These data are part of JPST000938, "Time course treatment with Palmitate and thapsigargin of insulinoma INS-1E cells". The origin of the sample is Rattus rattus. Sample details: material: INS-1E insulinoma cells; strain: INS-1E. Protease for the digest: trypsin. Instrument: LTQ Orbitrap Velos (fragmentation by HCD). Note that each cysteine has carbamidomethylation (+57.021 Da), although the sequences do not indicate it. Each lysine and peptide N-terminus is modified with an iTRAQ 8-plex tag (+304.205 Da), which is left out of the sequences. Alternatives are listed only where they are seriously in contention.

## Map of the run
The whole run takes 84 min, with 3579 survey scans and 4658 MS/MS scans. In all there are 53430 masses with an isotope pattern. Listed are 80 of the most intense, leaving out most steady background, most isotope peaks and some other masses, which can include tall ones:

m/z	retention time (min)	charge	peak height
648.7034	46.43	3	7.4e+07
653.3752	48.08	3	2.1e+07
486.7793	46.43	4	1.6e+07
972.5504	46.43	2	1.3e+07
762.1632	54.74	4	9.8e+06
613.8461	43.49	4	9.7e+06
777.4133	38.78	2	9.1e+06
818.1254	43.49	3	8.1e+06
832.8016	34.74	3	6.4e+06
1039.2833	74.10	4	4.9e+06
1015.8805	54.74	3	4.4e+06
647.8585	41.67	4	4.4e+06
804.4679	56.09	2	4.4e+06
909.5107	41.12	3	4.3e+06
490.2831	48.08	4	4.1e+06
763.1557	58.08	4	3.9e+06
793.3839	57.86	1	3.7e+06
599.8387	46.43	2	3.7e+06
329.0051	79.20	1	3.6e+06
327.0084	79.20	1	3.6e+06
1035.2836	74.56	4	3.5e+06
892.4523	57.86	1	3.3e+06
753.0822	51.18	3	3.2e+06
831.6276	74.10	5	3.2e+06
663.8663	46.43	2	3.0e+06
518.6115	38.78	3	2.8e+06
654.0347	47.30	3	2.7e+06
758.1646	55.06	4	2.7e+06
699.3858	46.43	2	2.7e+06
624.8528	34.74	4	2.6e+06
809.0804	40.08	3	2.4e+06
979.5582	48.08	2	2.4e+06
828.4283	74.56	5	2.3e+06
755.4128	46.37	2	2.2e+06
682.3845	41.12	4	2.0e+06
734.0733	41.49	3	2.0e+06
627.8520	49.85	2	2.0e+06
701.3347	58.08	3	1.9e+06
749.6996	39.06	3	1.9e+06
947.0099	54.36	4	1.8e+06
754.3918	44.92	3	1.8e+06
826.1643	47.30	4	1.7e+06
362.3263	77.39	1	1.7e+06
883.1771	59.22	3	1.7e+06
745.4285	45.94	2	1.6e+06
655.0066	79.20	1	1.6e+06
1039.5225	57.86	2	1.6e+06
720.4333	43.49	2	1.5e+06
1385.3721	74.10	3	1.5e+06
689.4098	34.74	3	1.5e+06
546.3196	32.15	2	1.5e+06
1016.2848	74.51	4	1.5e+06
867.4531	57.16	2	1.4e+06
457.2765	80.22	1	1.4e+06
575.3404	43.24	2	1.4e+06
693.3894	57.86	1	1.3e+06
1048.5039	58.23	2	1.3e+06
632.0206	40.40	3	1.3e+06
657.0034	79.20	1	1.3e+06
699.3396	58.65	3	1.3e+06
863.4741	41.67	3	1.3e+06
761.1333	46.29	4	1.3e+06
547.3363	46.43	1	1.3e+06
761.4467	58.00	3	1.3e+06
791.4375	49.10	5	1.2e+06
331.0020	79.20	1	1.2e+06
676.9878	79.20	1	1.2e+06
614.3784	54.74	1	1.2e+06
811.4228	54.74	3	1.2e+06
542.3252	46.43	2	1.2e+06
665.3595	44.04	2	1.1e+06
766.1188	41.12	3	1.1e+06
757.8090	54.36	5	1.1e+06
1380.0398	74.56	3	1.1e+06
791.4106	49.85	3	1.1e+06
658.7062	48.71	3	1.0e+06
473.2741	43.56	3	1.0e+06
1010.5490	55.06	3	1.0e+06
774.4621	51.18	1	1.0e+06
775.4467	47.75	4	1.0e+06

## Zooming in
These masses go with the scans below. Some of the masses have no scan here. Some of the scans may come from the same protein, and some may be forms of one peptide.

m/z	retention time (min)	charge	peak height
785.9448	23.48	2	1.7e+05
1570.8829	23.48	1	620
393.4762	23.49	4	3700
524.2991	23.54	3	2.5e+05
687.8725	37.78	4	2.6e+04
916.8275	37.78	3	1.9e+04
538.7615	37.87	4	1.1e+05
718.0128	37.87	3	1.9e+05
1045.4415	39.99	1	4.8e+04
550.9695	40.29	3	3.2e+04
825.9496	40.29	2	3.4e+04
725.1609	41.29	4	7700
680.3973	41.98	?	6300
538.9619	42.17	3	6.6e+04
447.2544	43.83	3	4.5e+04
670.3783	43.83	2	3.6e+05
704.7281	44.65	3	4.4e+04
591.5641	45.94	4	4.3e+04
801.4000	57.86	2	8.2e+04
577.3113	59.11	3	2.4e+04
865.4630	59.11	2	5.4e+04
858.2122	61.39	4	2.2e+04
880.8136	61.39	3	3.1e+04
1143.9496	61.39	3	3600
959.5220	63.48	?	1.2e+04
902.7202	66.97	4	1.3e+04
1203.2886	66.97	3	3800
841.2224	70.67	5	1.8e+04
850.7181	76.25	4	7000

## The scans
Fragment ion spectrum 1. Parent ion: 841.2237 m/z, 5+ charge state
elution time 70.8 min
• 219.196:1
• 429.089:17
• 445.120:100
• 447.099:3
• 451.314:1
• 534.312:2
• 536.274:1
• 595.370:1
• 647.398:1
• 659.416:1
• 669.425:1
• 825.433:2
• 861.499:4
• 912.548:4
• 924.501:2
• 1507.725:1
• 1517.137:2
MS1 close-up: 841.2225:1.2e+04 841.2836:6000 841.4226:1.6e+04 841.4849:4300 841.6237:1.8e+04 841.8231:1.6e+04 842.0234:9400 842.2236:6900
Fragment ions: none made
ID: none found

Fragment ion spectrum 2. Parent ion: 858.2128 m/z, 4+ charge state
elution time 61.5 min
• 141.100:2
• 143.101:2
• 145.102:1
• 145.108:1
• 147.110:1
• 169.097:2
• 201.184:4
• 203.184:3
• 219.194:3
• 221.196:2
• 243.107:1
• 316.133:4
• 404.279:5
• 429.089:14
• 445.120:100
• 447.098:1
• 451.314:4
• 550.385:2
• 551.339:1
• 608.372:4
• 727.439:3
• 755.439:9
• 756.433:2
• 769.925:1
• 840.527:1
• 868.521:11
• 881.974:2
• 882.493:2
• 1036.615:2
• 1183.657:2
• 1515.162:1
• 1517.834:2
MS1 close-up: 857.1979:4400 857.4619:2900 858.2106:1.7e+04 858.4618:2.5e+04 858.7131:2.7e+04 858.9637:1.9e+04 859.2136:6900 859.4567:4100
Fragment ions:
243.107 → int(GGQ)
316.133 → int(PAM(ox))
404.279 → b1
451.314 → y1
550.385 → y2
551.339 → b2
608.372 → b3
727.439 → a4
755.439 → b4
756.433 → b4 13C
840.527 → a5
868.521 → b5
881.974 → y13^2
1036.615 → b7
1183.657 → b8
ID: VFGFLPAM(ox)IGGQEGPAPTRFEDLEVK [90%]
Source protein: Unconventional myosin-VIIb (Myo7b, F1M885, Rattus norvegicus)

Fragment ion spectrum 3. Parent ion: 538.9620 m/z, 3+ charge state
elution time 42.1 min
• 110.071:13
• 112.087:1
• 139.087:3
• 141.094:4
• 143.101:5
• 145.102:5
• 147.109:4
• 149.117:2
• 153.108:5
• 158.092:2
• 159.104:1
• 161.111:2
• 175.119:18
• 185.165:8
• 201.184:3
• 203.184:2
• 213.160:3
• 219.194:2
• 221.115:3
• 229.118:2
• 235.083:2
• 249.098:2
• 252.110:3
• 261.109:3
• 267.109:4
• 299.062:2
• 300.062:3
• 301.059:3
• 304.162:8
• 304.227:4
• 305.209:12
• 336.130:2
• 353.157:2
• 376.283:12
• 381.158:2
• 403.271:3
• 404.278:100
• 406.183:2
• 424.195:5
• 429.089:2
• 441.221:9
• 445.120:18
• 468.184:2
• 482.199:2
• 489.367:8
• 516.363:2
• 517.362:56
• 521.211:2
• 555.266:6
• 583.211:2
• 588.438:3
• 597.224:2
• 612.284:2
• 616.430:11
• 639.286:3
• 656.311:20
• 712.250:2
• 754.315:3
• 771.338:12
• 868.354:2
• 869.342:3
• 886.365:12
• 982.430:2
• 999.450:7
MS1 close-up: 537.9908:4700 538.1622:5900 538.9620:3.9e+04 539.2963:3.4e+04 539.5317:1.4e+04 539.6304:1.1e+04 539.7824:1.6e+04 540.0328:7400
Fragment ions:
110.071 → H immonium
112.087 → R-17 immonium
158.092 → y1-17
175.119 → y1
185.165 → int(LV-28)
213.160 → int(LV)
221.115 → y3^2
229.118 → int(LD)
249.098 → int(HE-18)
252.110 → int(NH)
267.109 → int(HE)
304.162 → y2
305.209 → intact tag
353.157 → int(TNH)
376.283 → a1
381.158 → int(NHE)
404.278 → b1
424.195 → y3-17
441.221 → y3
468.184 → int(DTNH)
482.199 → int(TNHE)
489.367 → a2
517.362 → b2
555.266 → y4
588.438 → a3
616.430 → b3
639.286 → y5-17
656.311 → y5
754.315 → y6-17
771.338 → y6
868.354 → y7-18
869.342 → y7-17
886.365 → y7
982.430 → y8-17
999.450 → y8
ID: VLVLDDTNHER [99%]
Source protein: 2',3'-cyclic-nucleotide 3'-phosphodiesterase (Cnp, P13233, Rattus norvegicus)

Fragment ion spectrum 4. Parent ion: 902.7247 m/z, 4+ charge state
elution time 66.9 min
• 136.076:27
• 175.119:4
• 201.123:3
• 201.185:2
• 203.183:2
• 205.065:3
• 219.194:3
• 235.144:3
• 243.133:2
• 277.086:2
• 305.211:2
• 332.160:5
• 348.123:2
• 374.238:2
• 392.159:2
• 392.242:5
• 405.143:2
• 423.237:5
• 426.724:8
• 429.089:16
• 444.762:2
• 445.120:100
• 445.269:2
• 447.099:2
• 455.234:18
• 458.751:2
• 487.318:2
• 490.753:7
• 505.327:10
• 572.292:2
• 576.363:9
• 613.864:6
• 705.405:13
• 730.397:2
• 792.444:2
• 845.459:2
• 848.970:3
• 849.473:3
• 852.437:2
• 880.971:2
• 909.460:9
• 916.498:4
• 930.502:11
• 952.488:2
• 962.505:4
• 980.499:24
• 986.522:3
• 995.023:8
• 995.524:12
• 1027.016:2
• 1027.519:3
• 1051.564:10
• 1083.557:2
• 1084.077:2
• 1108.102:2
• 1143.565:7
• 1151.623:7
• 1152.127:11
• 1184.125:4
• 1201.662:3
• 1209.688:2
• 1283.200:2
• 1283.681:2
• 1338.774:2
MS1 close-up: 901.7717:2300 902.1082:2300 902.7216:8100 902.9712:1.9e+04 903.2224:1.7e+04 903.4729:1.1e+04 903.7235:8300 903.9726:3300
Fragment ions:
136.076 → Y immonium
175.119 → y1
305.211 → intact tag
348.123 → int(AEM(ox))
392.159 → int(YNN)
392.242 → b1
405.143 → int(AEM(ox)G)
487.318 → b2-18
505.327 → b2
576.363 → b3
705.405 → b4
845.459 → b6-64
848.970 → y15-64^2
849.473 → y15-64^2 13C
852.437 → b5
880.971 → y15^2
909.460 → b6
916.498 → b7-64
930.502 → y16-64^2
962.505 → y16^2
980.499 → b7
995.023 → y17-64^2
995.524 → y17-64^2 13C
1027.016 → y17^2
1027.519 → y17^2 13C
1051.564 → y18-64^2
1083.557 → y18^2
1084.077 → y18^2 13C
1143.565 → b8
ID: SIAEM(ox)GAYVSLLEYNNIEGM(ox)ILLSELSRR [90%]
Source protein: Eukaryotic translation initiation factor 2 subunit 1 (Eif2s1, P68101, Rattus norvegicus)

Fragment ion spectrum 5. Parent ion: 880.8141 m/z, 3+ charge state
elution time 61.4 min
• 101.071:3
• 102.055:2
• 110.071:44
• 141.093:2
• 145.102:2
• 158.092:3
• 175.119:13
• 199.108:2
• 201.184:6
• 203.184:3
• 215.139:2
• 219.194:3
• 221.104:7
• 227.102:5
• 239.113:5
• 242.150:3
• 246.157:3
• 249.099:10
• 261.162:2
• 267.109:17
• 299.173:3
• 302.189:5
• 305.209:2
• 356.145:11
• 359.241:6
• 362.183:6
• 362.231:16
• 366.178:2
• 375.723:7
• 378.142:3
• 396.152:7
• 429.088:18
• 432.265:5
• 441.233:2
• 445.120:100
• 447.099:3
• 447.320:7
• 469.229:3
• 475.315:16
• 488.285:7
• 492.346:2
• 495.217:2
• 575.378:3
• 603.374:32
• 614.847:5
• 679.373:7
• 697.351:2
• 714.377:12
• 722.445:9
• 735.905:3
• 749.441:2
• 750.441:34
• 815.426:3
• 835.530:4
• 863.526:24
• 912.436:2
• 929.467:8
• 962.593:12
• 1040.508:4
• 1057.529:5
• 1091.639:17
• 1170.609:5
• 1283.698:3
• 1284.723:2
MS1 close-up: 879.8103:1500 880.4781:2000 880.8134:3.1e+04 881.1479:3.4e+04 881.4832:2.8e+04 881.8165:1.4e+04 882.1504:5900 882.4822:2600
Fragment ions:
101.071 → Q immonium
102.055 → E immonium
110.071 → H immonium
158.092 → y1-17
175.119 → y1
199.108 → int(TP)
227.102 → int(PE)
239.113 → int(EH-28)
242.150 → int(IQ)
246.157 → y2
249.099 → int(EH-18)
261.162 → int(FL)
267.109 → int(EH)
305.209 → intact tag
356.145 → int(PEE)
359.241 → y3
362.231 → b1
366.178 → int(VEH)
378.142 → int(EHE-18)
396.152 → int(EHE)
447.320 → a2
469.229 → int(PEEI)
475.315 → b2
488.285 → y4
495.217 → int(VEHE)
575.378 → a3
603.374 → b3
614.847 → b8^2
679.373 → b9^2
697.351 → y6-17
714.377 → y6
722.445 → a4
735.905 → b10^2
750.441 → b4
815.426 → y7
835.530 → a5
863.526 → b5
912.436 → y8-17
929.467 → y8
962.593 → b6
1040.508 → y9-17
1057.529 → y9
1091.639 → b7
1170.609 → y10
1283.698 → y11
ID: GIQFLVEHELLQNTPEEIAR [99%]
Source protein: Cytohesin-2 (Cyth2, P63035, Rattus norvegicus)

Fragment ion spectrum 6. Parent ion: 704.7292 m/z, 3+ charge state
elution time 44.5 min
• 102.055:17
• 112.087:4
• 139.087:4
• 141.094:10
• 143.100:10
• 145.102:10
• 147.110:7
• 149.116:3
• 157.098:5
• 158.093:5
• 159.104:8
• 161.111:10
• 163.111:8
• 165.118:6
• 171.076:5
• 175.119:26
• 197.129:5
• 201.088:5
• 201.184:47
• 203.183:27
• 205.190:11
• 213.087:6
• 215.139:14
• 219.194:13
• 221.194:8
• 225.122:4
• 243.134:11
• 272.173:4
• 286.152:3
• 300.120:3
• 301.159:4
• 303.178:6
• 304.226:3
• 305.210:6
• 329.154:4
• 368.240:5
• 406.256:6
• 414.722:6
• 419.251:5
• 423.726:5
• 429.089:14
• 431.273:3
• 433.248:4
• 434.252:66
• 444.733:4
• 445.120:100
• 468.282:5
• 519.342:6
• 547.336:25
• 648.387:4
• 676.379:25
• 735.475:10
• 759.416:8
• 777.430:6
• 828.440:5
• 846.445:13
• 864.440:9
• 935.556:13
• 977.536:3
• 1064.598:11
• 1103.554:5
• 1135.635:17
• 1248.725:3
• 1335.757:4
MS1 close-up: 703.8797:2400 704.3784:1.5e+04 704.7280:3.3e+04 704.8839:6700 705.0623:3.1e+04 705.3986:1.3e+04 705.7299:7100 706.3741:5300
Fragment ions:
102.055 → E immonium
112.087 → R-17 immonium
158.093 → y1-17
175.119 → y1
286.152 → y2-17
303.178 → y2
305.210 → intact tag
368.240 → y3^2
406.256 → a1
434.252 → b1
468.282 → y5^2
519.342 → a2
547.336 → b2
648.387 → a3
676.379 → b3
735.475 → y3
759.416 → b4-18
777.430 → b4
846.445 → b5-18
935.556 → y5
977.536 → b6
1064.598 → y6
1135.635 → y7
1248.725 → y8
1335.757 → y9
ID: ELETSLAEAEKQR [99%]
Source protein: Rat GCP360 (Golgb1, Q63714, Rattus norvegicus)

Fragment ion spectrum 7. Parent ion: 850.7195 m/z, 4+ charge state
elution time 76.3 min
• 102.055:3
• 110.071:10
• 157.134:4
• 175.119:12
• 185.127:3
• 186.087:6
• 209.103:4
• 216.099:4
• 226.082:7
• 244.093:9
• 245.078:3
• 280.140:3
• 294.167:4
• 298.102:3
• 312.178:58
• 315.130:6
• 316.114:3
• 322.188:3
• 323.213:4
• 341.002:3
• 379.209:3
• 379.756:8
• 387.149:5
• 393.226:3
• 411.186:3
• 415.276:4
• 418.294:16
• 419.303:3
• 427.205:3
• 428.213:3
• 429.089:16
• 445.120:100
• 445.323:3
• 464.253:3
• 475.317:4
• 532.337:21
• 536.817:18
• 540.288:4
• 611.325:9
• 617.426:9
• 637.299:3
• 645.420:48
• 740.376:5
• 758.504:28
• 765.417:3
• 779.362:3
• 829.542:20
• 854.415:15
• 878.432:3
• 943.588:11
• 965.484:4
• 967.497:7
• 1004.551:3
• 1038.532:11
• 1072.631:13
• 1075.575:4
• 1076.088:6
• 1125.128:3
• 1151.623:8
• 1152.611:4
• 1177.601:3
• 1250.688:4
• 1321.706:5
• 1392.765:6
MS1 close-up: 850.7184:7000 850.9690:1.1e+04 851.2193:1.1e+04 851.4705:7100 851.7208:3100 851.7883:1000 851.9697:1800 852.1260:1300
Fragment ions:
102.055 → E immonium
110.071 → H immonium
157.134 → int(LA-28)
175.119 → y1
185.127 → int(LA)
186.087 → int(AN)
209.103 → int(HA)
216.099 → int(NE-28)
226.082 → int(NE-18)
244.093 → int(NE)
245.078 → int(DE)
280.140 → int(HAA)
294.167 → y2-18
298.102 → int(DEA-18)
312.178 → y2
315.130 → int(ANE)
316.114 → int(DEA)
322.188 → int(ALH)
379.209 → int(HAAV)
387.149 → int(DEAA)
393.226 → int(AALH)
418.294 → b1
419.303 → b1 13C
427.205 → y3
428.213 → int(LANE)
475.317 → b2
532.337 → b3
540.288 → y4
611.325 → y5
617.426 → a4
645.420 → b4
740.376 → y6
758.504 → b5
765.417 → y14^2
829.542 → b6
854.415 → y7
943.588 → b7
967.497 → y8
1004.551 → b17^2
1038.532 → y9
1072.631 → b8
1075.575 → b19^2
1076.088 → b19^2 13C
1125.128 → b20^2
1151.623 → y10
1152.611 → y10 13C
1250.688 → y11
1321.706 → y12
1392.765 → y13
ID: IGGILANELSVDEAALHAAVIAINEAIDHR [99%]
Source protein: IQ motif containing GTPase activating protein 1 (Iqgap1, A0A8I6AJK7, Rattus norvegicus)

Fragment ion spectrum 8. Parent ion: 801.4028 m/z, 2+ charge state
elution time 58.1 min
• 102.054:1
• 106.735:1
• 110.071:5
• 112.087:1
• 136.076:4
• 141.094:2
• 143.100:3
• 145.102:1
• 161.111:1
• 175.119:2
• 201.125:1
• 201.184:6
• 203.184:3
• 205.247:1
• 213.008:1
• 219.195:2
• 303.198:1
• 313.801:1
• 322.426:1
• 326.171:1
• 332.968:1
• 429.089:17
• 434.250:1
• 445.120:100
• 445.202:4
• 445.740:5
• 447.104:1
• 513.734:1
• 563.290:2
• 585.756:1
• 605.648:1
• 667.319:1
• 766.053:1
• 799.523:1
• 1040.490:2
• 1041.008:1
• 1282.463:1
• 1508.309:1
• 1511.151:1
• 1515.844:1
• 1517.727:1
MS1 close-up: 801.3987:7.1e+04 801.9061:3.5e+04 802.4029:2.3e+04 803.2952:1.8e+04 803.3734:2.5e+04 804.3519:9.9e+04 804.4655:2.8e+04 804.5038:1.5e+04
Fragment ions: none made
ID: none found

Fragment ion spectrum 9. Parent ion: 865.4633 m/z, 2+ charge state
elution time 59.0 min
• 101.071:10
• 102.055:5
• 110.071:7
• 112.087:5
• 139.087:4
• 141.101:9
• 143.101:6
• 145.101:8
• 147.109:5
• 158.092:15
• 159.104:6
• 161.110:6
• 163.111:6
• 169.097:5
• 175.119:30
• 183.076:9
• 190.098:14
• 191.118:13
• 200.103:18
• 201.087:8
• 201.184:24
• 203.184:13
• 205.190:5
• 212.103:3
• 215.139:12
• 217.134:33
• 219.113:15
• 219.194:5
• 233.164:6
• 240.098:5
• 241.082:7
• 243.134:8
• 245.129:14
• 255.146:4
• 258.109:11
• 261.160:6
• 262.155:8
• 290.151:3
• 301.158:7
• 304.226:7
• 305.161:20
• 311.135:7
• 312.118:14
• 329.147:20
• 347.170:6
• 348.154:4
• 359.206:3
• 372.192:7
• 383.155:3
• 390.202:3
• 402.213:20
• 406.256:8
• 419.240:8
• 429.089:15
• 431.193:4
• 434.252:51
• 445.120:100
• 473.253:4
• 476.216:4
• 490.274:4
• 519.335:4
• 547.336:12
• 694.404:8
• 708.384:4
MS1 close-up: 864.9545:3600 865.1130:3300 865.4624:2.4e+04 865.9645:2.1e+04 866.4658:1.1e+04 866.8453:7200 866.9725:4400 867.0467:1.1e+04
Fragment ions:
101.071 → Q immonium
102.055 → E immonium
112.087 → R-17 immonium
158.092 → y1-17
175.119 → y1
290.151 → int(AFA)
305.161 → y2-17
311.135 → int(AQE-18)
329.147 → int(AQE)
347.170 → int(FAQ)
348.154 → int(EAF)
402.213 → y3-17
406.256 → a1
419.240 → y3
434.252 → b1
473.253 → y4-17
476.216 → int(FAQE)
490.274 → y4
519.335 → a2
547.336 → b2
694.404 → b3
708.384 → y6
ID: EIFAQEAFAPFR [99%]
Source protein: Choline dehydrogenase, mitochondrial (Chdh, Q6UPE0, Rattus norvegicus)

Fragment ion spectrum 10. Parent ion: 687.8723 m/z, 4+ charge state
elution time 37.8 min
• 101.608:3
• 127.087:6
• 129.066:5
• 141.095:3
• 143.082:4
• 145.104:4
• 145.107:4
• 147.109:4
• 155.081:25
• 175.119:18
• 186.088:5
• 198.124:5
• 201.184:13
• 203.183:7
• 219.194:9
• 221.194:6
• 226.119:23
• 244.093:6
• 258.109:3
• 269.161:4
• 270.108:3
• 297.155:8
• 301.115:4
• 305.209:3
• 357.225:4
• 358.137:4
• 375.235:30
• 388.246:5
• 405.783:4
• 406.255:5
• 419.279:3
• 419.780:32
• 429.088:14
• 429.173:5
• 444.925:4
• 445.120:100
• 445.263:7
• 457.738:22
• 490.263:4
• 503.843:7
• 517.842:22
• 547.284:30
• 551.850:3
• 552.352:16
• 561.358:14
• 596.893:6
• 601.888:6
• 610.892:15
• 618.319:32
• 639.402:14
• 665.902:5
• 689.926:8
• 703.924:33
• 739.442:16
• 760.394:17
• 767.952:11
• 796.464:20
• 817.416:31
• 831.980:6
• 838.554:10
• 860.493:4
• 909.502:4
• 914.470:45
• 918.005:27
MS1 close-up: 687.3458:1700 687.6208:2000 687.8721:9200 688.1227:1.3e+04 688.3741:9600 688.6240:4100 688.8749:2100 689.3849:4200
Fragment ions:
127.087 → int(PG-28)
129.066 → int(AG)
143.082 → int(AA)
155.081 → int(PG)
175.119 → y1
186.088 → int(AGG)
226.119 → int(PGA)
244.093 → int(AGD)
258.109 → int(GEA)
270.108 → int(GDP)
297.155 → int(PGAA)
301.115 → int(GAGD)
305.209 → intact tag
357.225 → y3-18
375.235 → y3
406.255 → b1
419.780 → b2^2
457.738 → y10^2
490.263 → y4
517.842 → b4^2
547.284 → y5
552.352 → b5-18^2
561.358 → b5^2
601.888 → b6-18^2
610.892 → b6^2
618.319 → y6
639.402 → b7^2
703.924 → b8^2
739.442 → b9^2
760.394 → y8
767.952 → b10^2
796.464 → b11^2
817.416 → y9
831.980 → b12^2
838.554 → b2
860.493 → b13^2
909.502 → b14-17^2
914.470 → y10
918.005 → b14^2
ID: TKPVSVGEAGGAGDPGAAAGDSLR [99%]
Source protein: Nonsense-mediated mRNA decay factor SMG8 (Smg8, D3ZQ80, Rattus norvegicus)

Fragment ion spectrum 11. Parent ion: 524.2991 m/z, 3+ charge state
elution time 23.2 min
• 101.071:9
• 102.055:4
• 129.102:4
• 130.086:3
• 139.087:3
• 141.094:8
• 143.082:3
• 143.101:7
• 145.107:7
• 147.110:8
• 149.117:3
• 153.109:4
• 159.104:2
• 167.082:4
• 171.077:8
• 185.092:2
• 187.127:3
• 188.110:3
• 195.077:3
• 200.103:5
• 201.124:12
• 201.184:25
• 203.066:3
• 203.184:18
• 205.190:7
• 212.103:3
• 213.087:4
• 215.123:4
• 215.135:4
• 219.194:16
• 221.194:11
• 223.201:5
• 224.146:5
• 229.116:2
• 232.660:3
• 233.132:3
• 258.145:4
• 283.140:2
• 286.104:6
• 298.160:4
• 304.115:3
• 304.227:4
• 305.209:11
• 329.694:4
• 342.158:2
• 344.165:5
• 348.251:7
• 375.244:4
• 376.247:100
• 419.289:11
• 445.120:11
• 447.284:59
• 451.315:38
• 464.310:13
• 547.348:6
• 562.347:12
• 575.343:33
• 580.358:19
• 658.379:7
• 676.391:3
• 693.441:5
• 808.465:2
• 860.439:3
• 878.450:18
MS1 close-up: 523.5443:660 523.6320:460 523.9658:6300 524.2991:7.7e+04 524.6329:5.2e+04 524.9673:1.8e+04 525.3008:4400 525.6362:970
Fragment ions:
101.071 → Q immonium
102.055 → E immonium
200.103 → int(AQ)
201.124 → int(DL-28)
203.066 → int(SD)
229.116 → int(DL)
286.104 → int(TSD-18)
304.115 → int(TSD)
305.209 → intact tag
348.251 → a1
376.247 → b1
419.289 → a2
447.284 → b2
451.315 → y1
547.348 → a3
562.347 → y2-18
575.343 → b3
580.358 → y2
658.379 → b4-18
676.391 → b4
693.441 → y3
808.465 → y4
860.439 → b6-18
878.450 → b6
ID: AAQTSDLEK [99%]
Source protein: Transaldolase (Taldo1, Q9EQS0, Rattus norvegicus)

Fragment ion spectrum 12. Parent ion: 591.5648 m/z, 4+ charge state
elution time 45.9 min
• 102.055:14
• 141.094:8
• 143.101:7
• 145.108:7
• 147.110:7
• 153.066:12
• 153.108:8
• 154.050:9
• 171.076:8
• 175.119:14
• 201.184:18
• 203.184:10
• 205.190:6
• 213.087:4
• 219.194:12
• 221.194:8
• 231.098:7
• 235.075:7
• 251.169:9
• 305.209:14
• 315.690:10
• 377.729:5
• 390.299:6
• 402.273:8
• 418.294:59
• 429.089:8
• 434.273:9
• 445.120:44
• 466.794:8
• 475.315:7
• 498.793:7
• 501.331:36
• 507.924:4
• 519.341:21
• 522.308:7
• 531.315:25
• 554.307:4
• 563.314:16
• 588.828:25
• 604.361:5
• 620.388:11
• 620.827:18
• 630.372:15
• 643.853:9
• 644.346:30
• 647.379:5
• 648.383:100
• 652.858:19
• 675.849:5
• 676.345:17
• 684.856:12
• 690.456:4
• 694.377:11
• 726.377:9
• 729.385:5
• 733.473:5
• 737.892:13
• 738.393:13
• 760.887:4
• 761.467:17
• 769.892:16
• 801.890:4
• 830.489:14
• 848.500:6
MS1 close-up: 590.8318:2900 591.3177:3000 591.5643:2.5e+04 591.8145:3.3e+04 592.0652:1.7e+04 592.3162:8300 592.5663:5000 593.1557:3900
Fragment ions:
102.055 → E immonium
175.119 → y1
213.087 → int(TE-18)
231.098 → int(TE)
235.075 → int(SM(ox))
305.209 → intact tag
377.729 → y3^2
390.299 → a1
402.273 → y4-64^2
418.294 → b1
434.273 → y4^2
466.794 → y5-64^2
498.793 → y5^2
501.331 → b2-18
519.341 → b2
531.315 → y6-64^2
554.307 → y6-18^2
563.314 → y6^2
588.828 → y7-64^2
620.388 → a3
620.827 → y7^2
630.372 → b3-18
648.383 → b3
652.858 → y8-64^2
675.849 → y8-18^2
676.345 → y8-17^2
684.856 → y8^2
690.456 → y3-64
733.473 → a4
761.467 → b4
769.892 → y10-64^2
801.890 → y10^2
830.489 → b5-18
848.500 → b5
ID: LTELSM(ox)QDEELM(ox)KR [99%]
Source protein: Mitochondrial import inner membrane translocase subunit Tim10 (Timm10, P62074, Rattus norvegicus)

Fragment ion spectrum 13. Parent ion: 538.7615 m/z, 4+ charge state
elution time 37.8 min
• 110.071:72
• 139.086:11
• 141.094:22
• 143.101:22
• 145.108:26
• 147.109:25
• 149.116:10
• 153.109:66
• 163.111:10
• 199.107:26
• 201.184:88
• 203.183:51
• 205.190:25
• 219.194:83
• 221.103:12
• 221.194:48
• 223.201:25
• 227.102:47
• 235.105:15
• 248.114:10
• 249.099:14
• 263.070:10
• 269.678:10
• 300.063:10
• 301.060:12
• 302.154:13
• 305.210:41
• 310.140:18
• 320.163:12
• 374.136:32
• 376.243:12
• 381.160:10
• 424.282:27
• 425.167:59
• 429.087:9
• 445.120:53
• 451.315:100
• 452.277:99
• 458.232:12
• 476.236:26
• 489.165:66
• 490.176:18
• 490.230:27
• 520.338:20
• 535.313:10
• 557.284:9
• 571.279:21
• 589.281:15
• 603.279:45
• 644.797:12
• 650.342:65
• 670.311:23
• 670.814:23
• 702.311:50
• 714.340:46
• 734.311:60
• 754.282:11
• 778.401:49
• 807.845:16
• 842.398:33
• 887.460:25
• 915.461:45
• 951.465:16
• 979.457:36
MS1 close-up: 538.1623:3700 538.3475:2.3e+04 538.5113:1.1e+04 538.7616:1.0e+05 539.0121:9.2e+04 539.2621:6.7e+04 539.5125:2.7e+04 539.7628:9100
Fragment ions:
110.071 → H immonium
269.678 → y2^2
305.210 → intact tag
374.136 → int(PEM(ox))
424.282 → a1
451.315 → y1
452.277 → b1
489.165 → int(PEM(ox)D)
490.176 → int(PEM(ox)D) 13C
490.230 → b5^2
520.338 → y2-18
535.313 → b2-64
603.279 → b7^2
650.342 → b3-64
714.340 → b3
734.311 → b9^2
778.401 → b4-64
807.845 → b10^2
842.398 → b4
915.461 → b5-64
951.465 → a5
979.457 → b5
ID: FM(ox)DQHPEM(ox)DFSK [99%]
Source protein: Nuclear migration protein nudC (Nudc, Q63525, Rattus norvegicus)

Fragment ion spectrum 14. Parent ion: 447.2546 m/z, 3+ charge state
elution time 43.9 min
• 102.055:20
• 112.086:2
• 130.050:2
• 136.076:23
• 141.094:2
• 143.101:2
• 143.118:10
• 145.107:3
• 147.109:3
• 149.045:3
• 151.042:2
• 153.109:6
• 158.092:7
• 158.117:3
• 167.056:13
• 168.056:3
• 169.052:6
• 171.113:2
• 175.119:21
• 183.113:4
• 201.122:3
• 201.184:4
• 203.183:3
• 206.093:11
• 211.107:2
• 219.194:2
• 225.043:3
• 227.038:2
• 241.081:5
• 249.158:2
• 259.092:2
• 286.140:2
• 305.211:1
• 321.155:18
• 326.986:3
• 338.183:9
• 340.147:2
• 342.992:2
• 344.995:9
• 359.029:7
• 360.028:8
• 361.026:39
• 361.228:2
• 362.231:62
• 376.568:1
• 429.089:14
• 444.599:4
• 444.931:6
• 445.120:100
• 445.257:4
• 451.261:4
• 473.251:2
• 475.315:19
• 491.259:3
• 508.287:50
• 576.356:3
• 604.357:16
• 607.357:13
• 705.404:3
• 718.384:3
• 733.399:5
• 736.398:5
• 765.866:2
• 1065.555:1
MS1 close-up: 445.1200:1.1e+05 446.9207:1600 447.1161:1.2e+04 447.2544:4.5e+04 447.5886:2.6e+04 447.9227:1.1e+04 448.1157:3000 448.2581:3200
Fragment ions:
102.055 → E immonium
112.086 → R-17 immonium
136.076 → Y immonium
143.118 → int(GI-28)
158.092 → y1-17
171.113 → int(GI)
175.119 → y1
241.081 → int(EE-18)
259.092 → int(EE)
286.140 → int(EVG)
305.211 → intact tag
321.155 → y2-17
338.183 → y2
362.231 → b1
451.261 → y3
475.315 → b2
491.259 → y4-17
508.287 → y4
576.356 → a3
604.357 → b3
607.357 → y5
705.404 → a4
718.384 → y6-18
733.399 → b4
736.398 → y6
ID: GIEEVGIYR [99%]
Source protein: Active breakpoint cluster region-related protein (Abr, A0A0G2JTR4, Rattus norvegicus)

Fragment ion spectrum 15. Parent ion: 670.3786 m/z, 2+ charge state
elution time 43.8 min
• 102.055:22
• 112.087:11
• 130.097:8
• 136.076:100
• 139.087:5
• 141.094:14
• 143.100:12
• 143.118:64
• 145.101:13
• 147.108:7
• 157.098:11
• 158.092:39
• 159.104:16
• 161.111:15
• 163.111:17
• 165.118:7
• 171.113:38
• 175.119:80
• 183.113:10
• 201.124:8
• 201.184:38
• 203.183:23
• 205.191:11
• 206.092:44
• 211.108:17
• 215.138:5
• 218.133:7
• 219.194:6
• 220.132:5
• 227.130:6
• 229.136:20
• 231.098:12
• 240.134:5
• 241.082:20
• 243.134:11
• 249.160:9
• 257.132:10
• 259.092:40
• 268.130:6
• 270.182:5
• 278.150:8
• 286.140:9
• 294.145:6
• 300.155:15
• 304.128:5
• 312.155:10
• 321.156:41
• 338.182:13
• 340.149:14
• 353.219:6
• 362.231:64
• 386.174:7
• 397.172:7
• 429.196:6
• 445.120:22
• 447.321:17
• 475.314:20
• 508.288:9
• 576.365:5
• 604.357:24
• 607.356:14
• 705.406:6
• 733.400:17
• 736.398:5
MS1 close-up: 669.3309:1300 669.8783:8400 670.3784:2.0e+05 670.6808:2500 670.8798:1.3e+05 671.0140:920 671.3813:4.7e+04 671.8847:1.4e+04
Same neutral mass as scan 14, at another charge and at about the same time. Recurring here: that scan's b2, b3, b4, y1, y2, y4, y5 and y6.
Fragment ions:
102.055 → E immonium
112.087 → R-17 immonium
136.076 → Y immonium
158.092 → y1-17
175.119 → y1
268.130 → int(EVG-18)
270.182 → int(VGI)
286.140 → int(EVG)
321.156 → y2-17
338.182 → y2
362.231 → b1
447.321 → a2
475.314 → b2
508.288 → y4
576.365 → a3
604.357 → b3
607.356 → y5
705.406 → a4
733.400 → b4
736.398 → y6
ID: GIEEVGIYR [99%]
Source protein: Active breakpoint cluster region-related protein (Abr, A0A0G2JTR4, Rattus norvegicus)

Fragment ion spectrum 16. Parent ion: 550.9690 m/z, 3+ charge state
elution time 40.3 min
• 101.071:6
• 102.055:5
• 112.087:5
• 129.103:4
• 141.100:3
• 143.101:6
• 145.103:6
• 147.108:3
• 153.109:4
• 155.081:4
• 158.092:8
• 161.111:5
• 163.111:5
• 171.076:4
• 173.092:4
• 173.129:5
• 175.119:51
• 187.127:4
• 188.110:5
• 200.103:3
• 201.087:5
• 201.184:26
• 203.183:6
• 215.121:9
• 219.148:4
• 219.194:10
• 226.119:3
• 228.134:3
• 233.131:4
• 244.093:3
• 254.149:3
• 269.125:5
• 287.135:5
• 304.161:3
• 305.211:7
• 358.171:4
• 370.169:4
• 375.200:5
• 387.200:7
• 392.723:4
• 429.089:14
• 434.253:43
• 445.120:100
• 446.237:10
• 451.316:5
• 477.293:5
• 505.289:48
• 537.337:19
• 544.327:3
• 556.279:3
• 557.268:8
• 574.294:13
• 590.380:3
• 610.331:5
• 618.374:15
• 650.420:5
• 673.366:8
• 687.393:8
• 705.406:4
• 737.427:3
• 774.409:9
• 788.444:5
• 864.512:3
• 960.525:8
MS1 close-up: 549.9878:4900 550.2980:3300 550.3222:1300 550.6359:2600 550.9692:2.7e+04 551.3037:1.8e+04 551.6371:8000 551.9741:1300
Fragment ions:
101.071 → Q immonium
102.055 → E immonium
112.087 → R-17 immonium
155.081 → int(TA-18)
158.092 → y1-17
173.092 → int(TA)
175.119 → y1
200.103 → int(QA)
201.087 → int(AE)
228.134 → int(VQ)
287.135 → y2-17
304.161 → y2
305.211 → intact tag
358.171 → y3-17
375.200 → y3
434.253 → b1
446.237 → y4
477.293 → a2
505.289 → b2
556.279 → y5-18
557.268 → y5-17
574.294 → y5
590.380 → a3
618.374 → b3
673.366 → y6
687.393 → b4-18
705.406 → b4
774.409 → y7
788.444 → b5-18
960.525 → b7-18
ID: EALSTATVQAAER [99%]
Source protein: Vacuolar protein sorting 13 homolog C (Vps13c, A0A8I5ZMR7, Rattus norvegicus)

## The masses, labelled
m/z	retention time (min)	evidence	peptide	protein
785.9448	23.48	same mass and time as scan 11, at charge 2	AAQTSDLEK	Taldo1
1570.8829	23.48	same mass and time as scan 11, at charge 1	AAQTSDLEK	Taldo1
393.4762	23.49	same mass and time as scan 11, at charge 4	AAQTSDLEK	Taldo1
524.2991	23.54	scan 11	AAQTSDLEK	Taldo1
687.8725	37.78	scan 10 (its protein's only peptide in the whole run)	TKPVSVGEAGGAGDPGAAAGDSLR	Smg8 (rests on one peptide)
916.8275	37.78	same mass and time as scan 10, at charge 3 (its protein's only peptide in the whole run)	TKPVSVGEAGGAGDPGAAAGDSLR	Smg8 (rests on one peptide)
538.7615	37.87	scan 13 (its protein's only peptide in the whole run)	FM(ox)DQHPEM(ox)DFSK	Nudc (rests on one peptide)
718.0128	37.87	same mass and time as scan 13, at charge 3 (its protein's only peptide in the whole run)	FM(ox)DQHPEM(ox)DFSK	Nudc (rests on one peptide)
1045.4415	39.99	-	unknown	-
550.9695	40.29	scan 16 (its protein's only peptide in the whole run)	EALSTATVQAAER	Vps13c (rests on one peptide)
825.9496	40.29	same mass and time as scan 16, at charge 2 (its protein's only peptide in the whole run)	EALSTATVQAAER	Vps13c (rests on one peptide)
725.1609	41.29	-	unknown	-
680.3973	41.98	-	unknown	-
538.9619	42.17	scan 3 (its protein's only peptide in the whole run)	VLVLDDTNHER	Cnp (rests on one peptide)
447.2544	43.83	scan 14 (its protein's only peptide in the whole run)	GIEEVGIYR	Abr (rests on one peptide)
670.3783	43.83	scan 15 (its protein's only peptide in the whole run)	GIEEVGIYR	Abr (rests on one peptide)
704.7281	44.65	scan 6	ELETSLAEAEKQR	Golgb1
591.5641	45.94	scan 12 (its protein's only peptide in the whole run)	LTELSM(ox)QDEELM(ox)KR	Timm10 (rests on one peptide)
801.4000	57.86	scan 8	unknown	-
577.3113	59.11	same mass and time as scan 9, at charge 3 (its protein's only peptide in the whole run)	EIFAQEAFAPFR	Chdh (rests on one peptide)
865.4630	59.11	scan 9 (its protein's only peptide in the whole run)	EIFAQEAFAPFR	Chdh (rests on one peptide)
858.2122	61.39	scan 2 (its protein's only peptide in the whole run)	VFGFLPAM(ox)IGGQEGPAPTRFEDLEVK	Myo7b (rests on one peptide)
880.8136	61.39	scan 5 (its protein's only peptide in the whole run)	GIQFLVEHELLQNTPEEIAR	Cyth2 (rests on one peptide)
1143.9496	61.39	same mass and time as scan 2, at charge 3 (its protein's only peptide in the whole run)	VFGFLPAM(ox)IGGQEGPAPTRFEDLEVK	Myo7b (rests on one peptide)
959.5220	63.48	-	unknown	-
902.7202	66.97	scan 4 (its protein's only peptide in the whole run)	SIAEM(ox)GAYVSLLEYNNIEGM(ox)ILLSELSRR	Eif2s1 (rests on one peptide)
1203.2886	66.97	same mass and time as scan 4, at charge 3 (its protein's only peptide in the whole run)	SIAEM(ox)GAYVSLLEYNNIEGM(ox)ILLSELSRR	Eif2s1 (rests on one peptide)
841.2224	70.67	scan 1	unknown	-
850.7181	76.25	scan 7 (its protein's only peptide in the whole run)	IGGILANELSVDEAALHAAVIAINEAIDHR	Iqgap1 (rests on one peptide)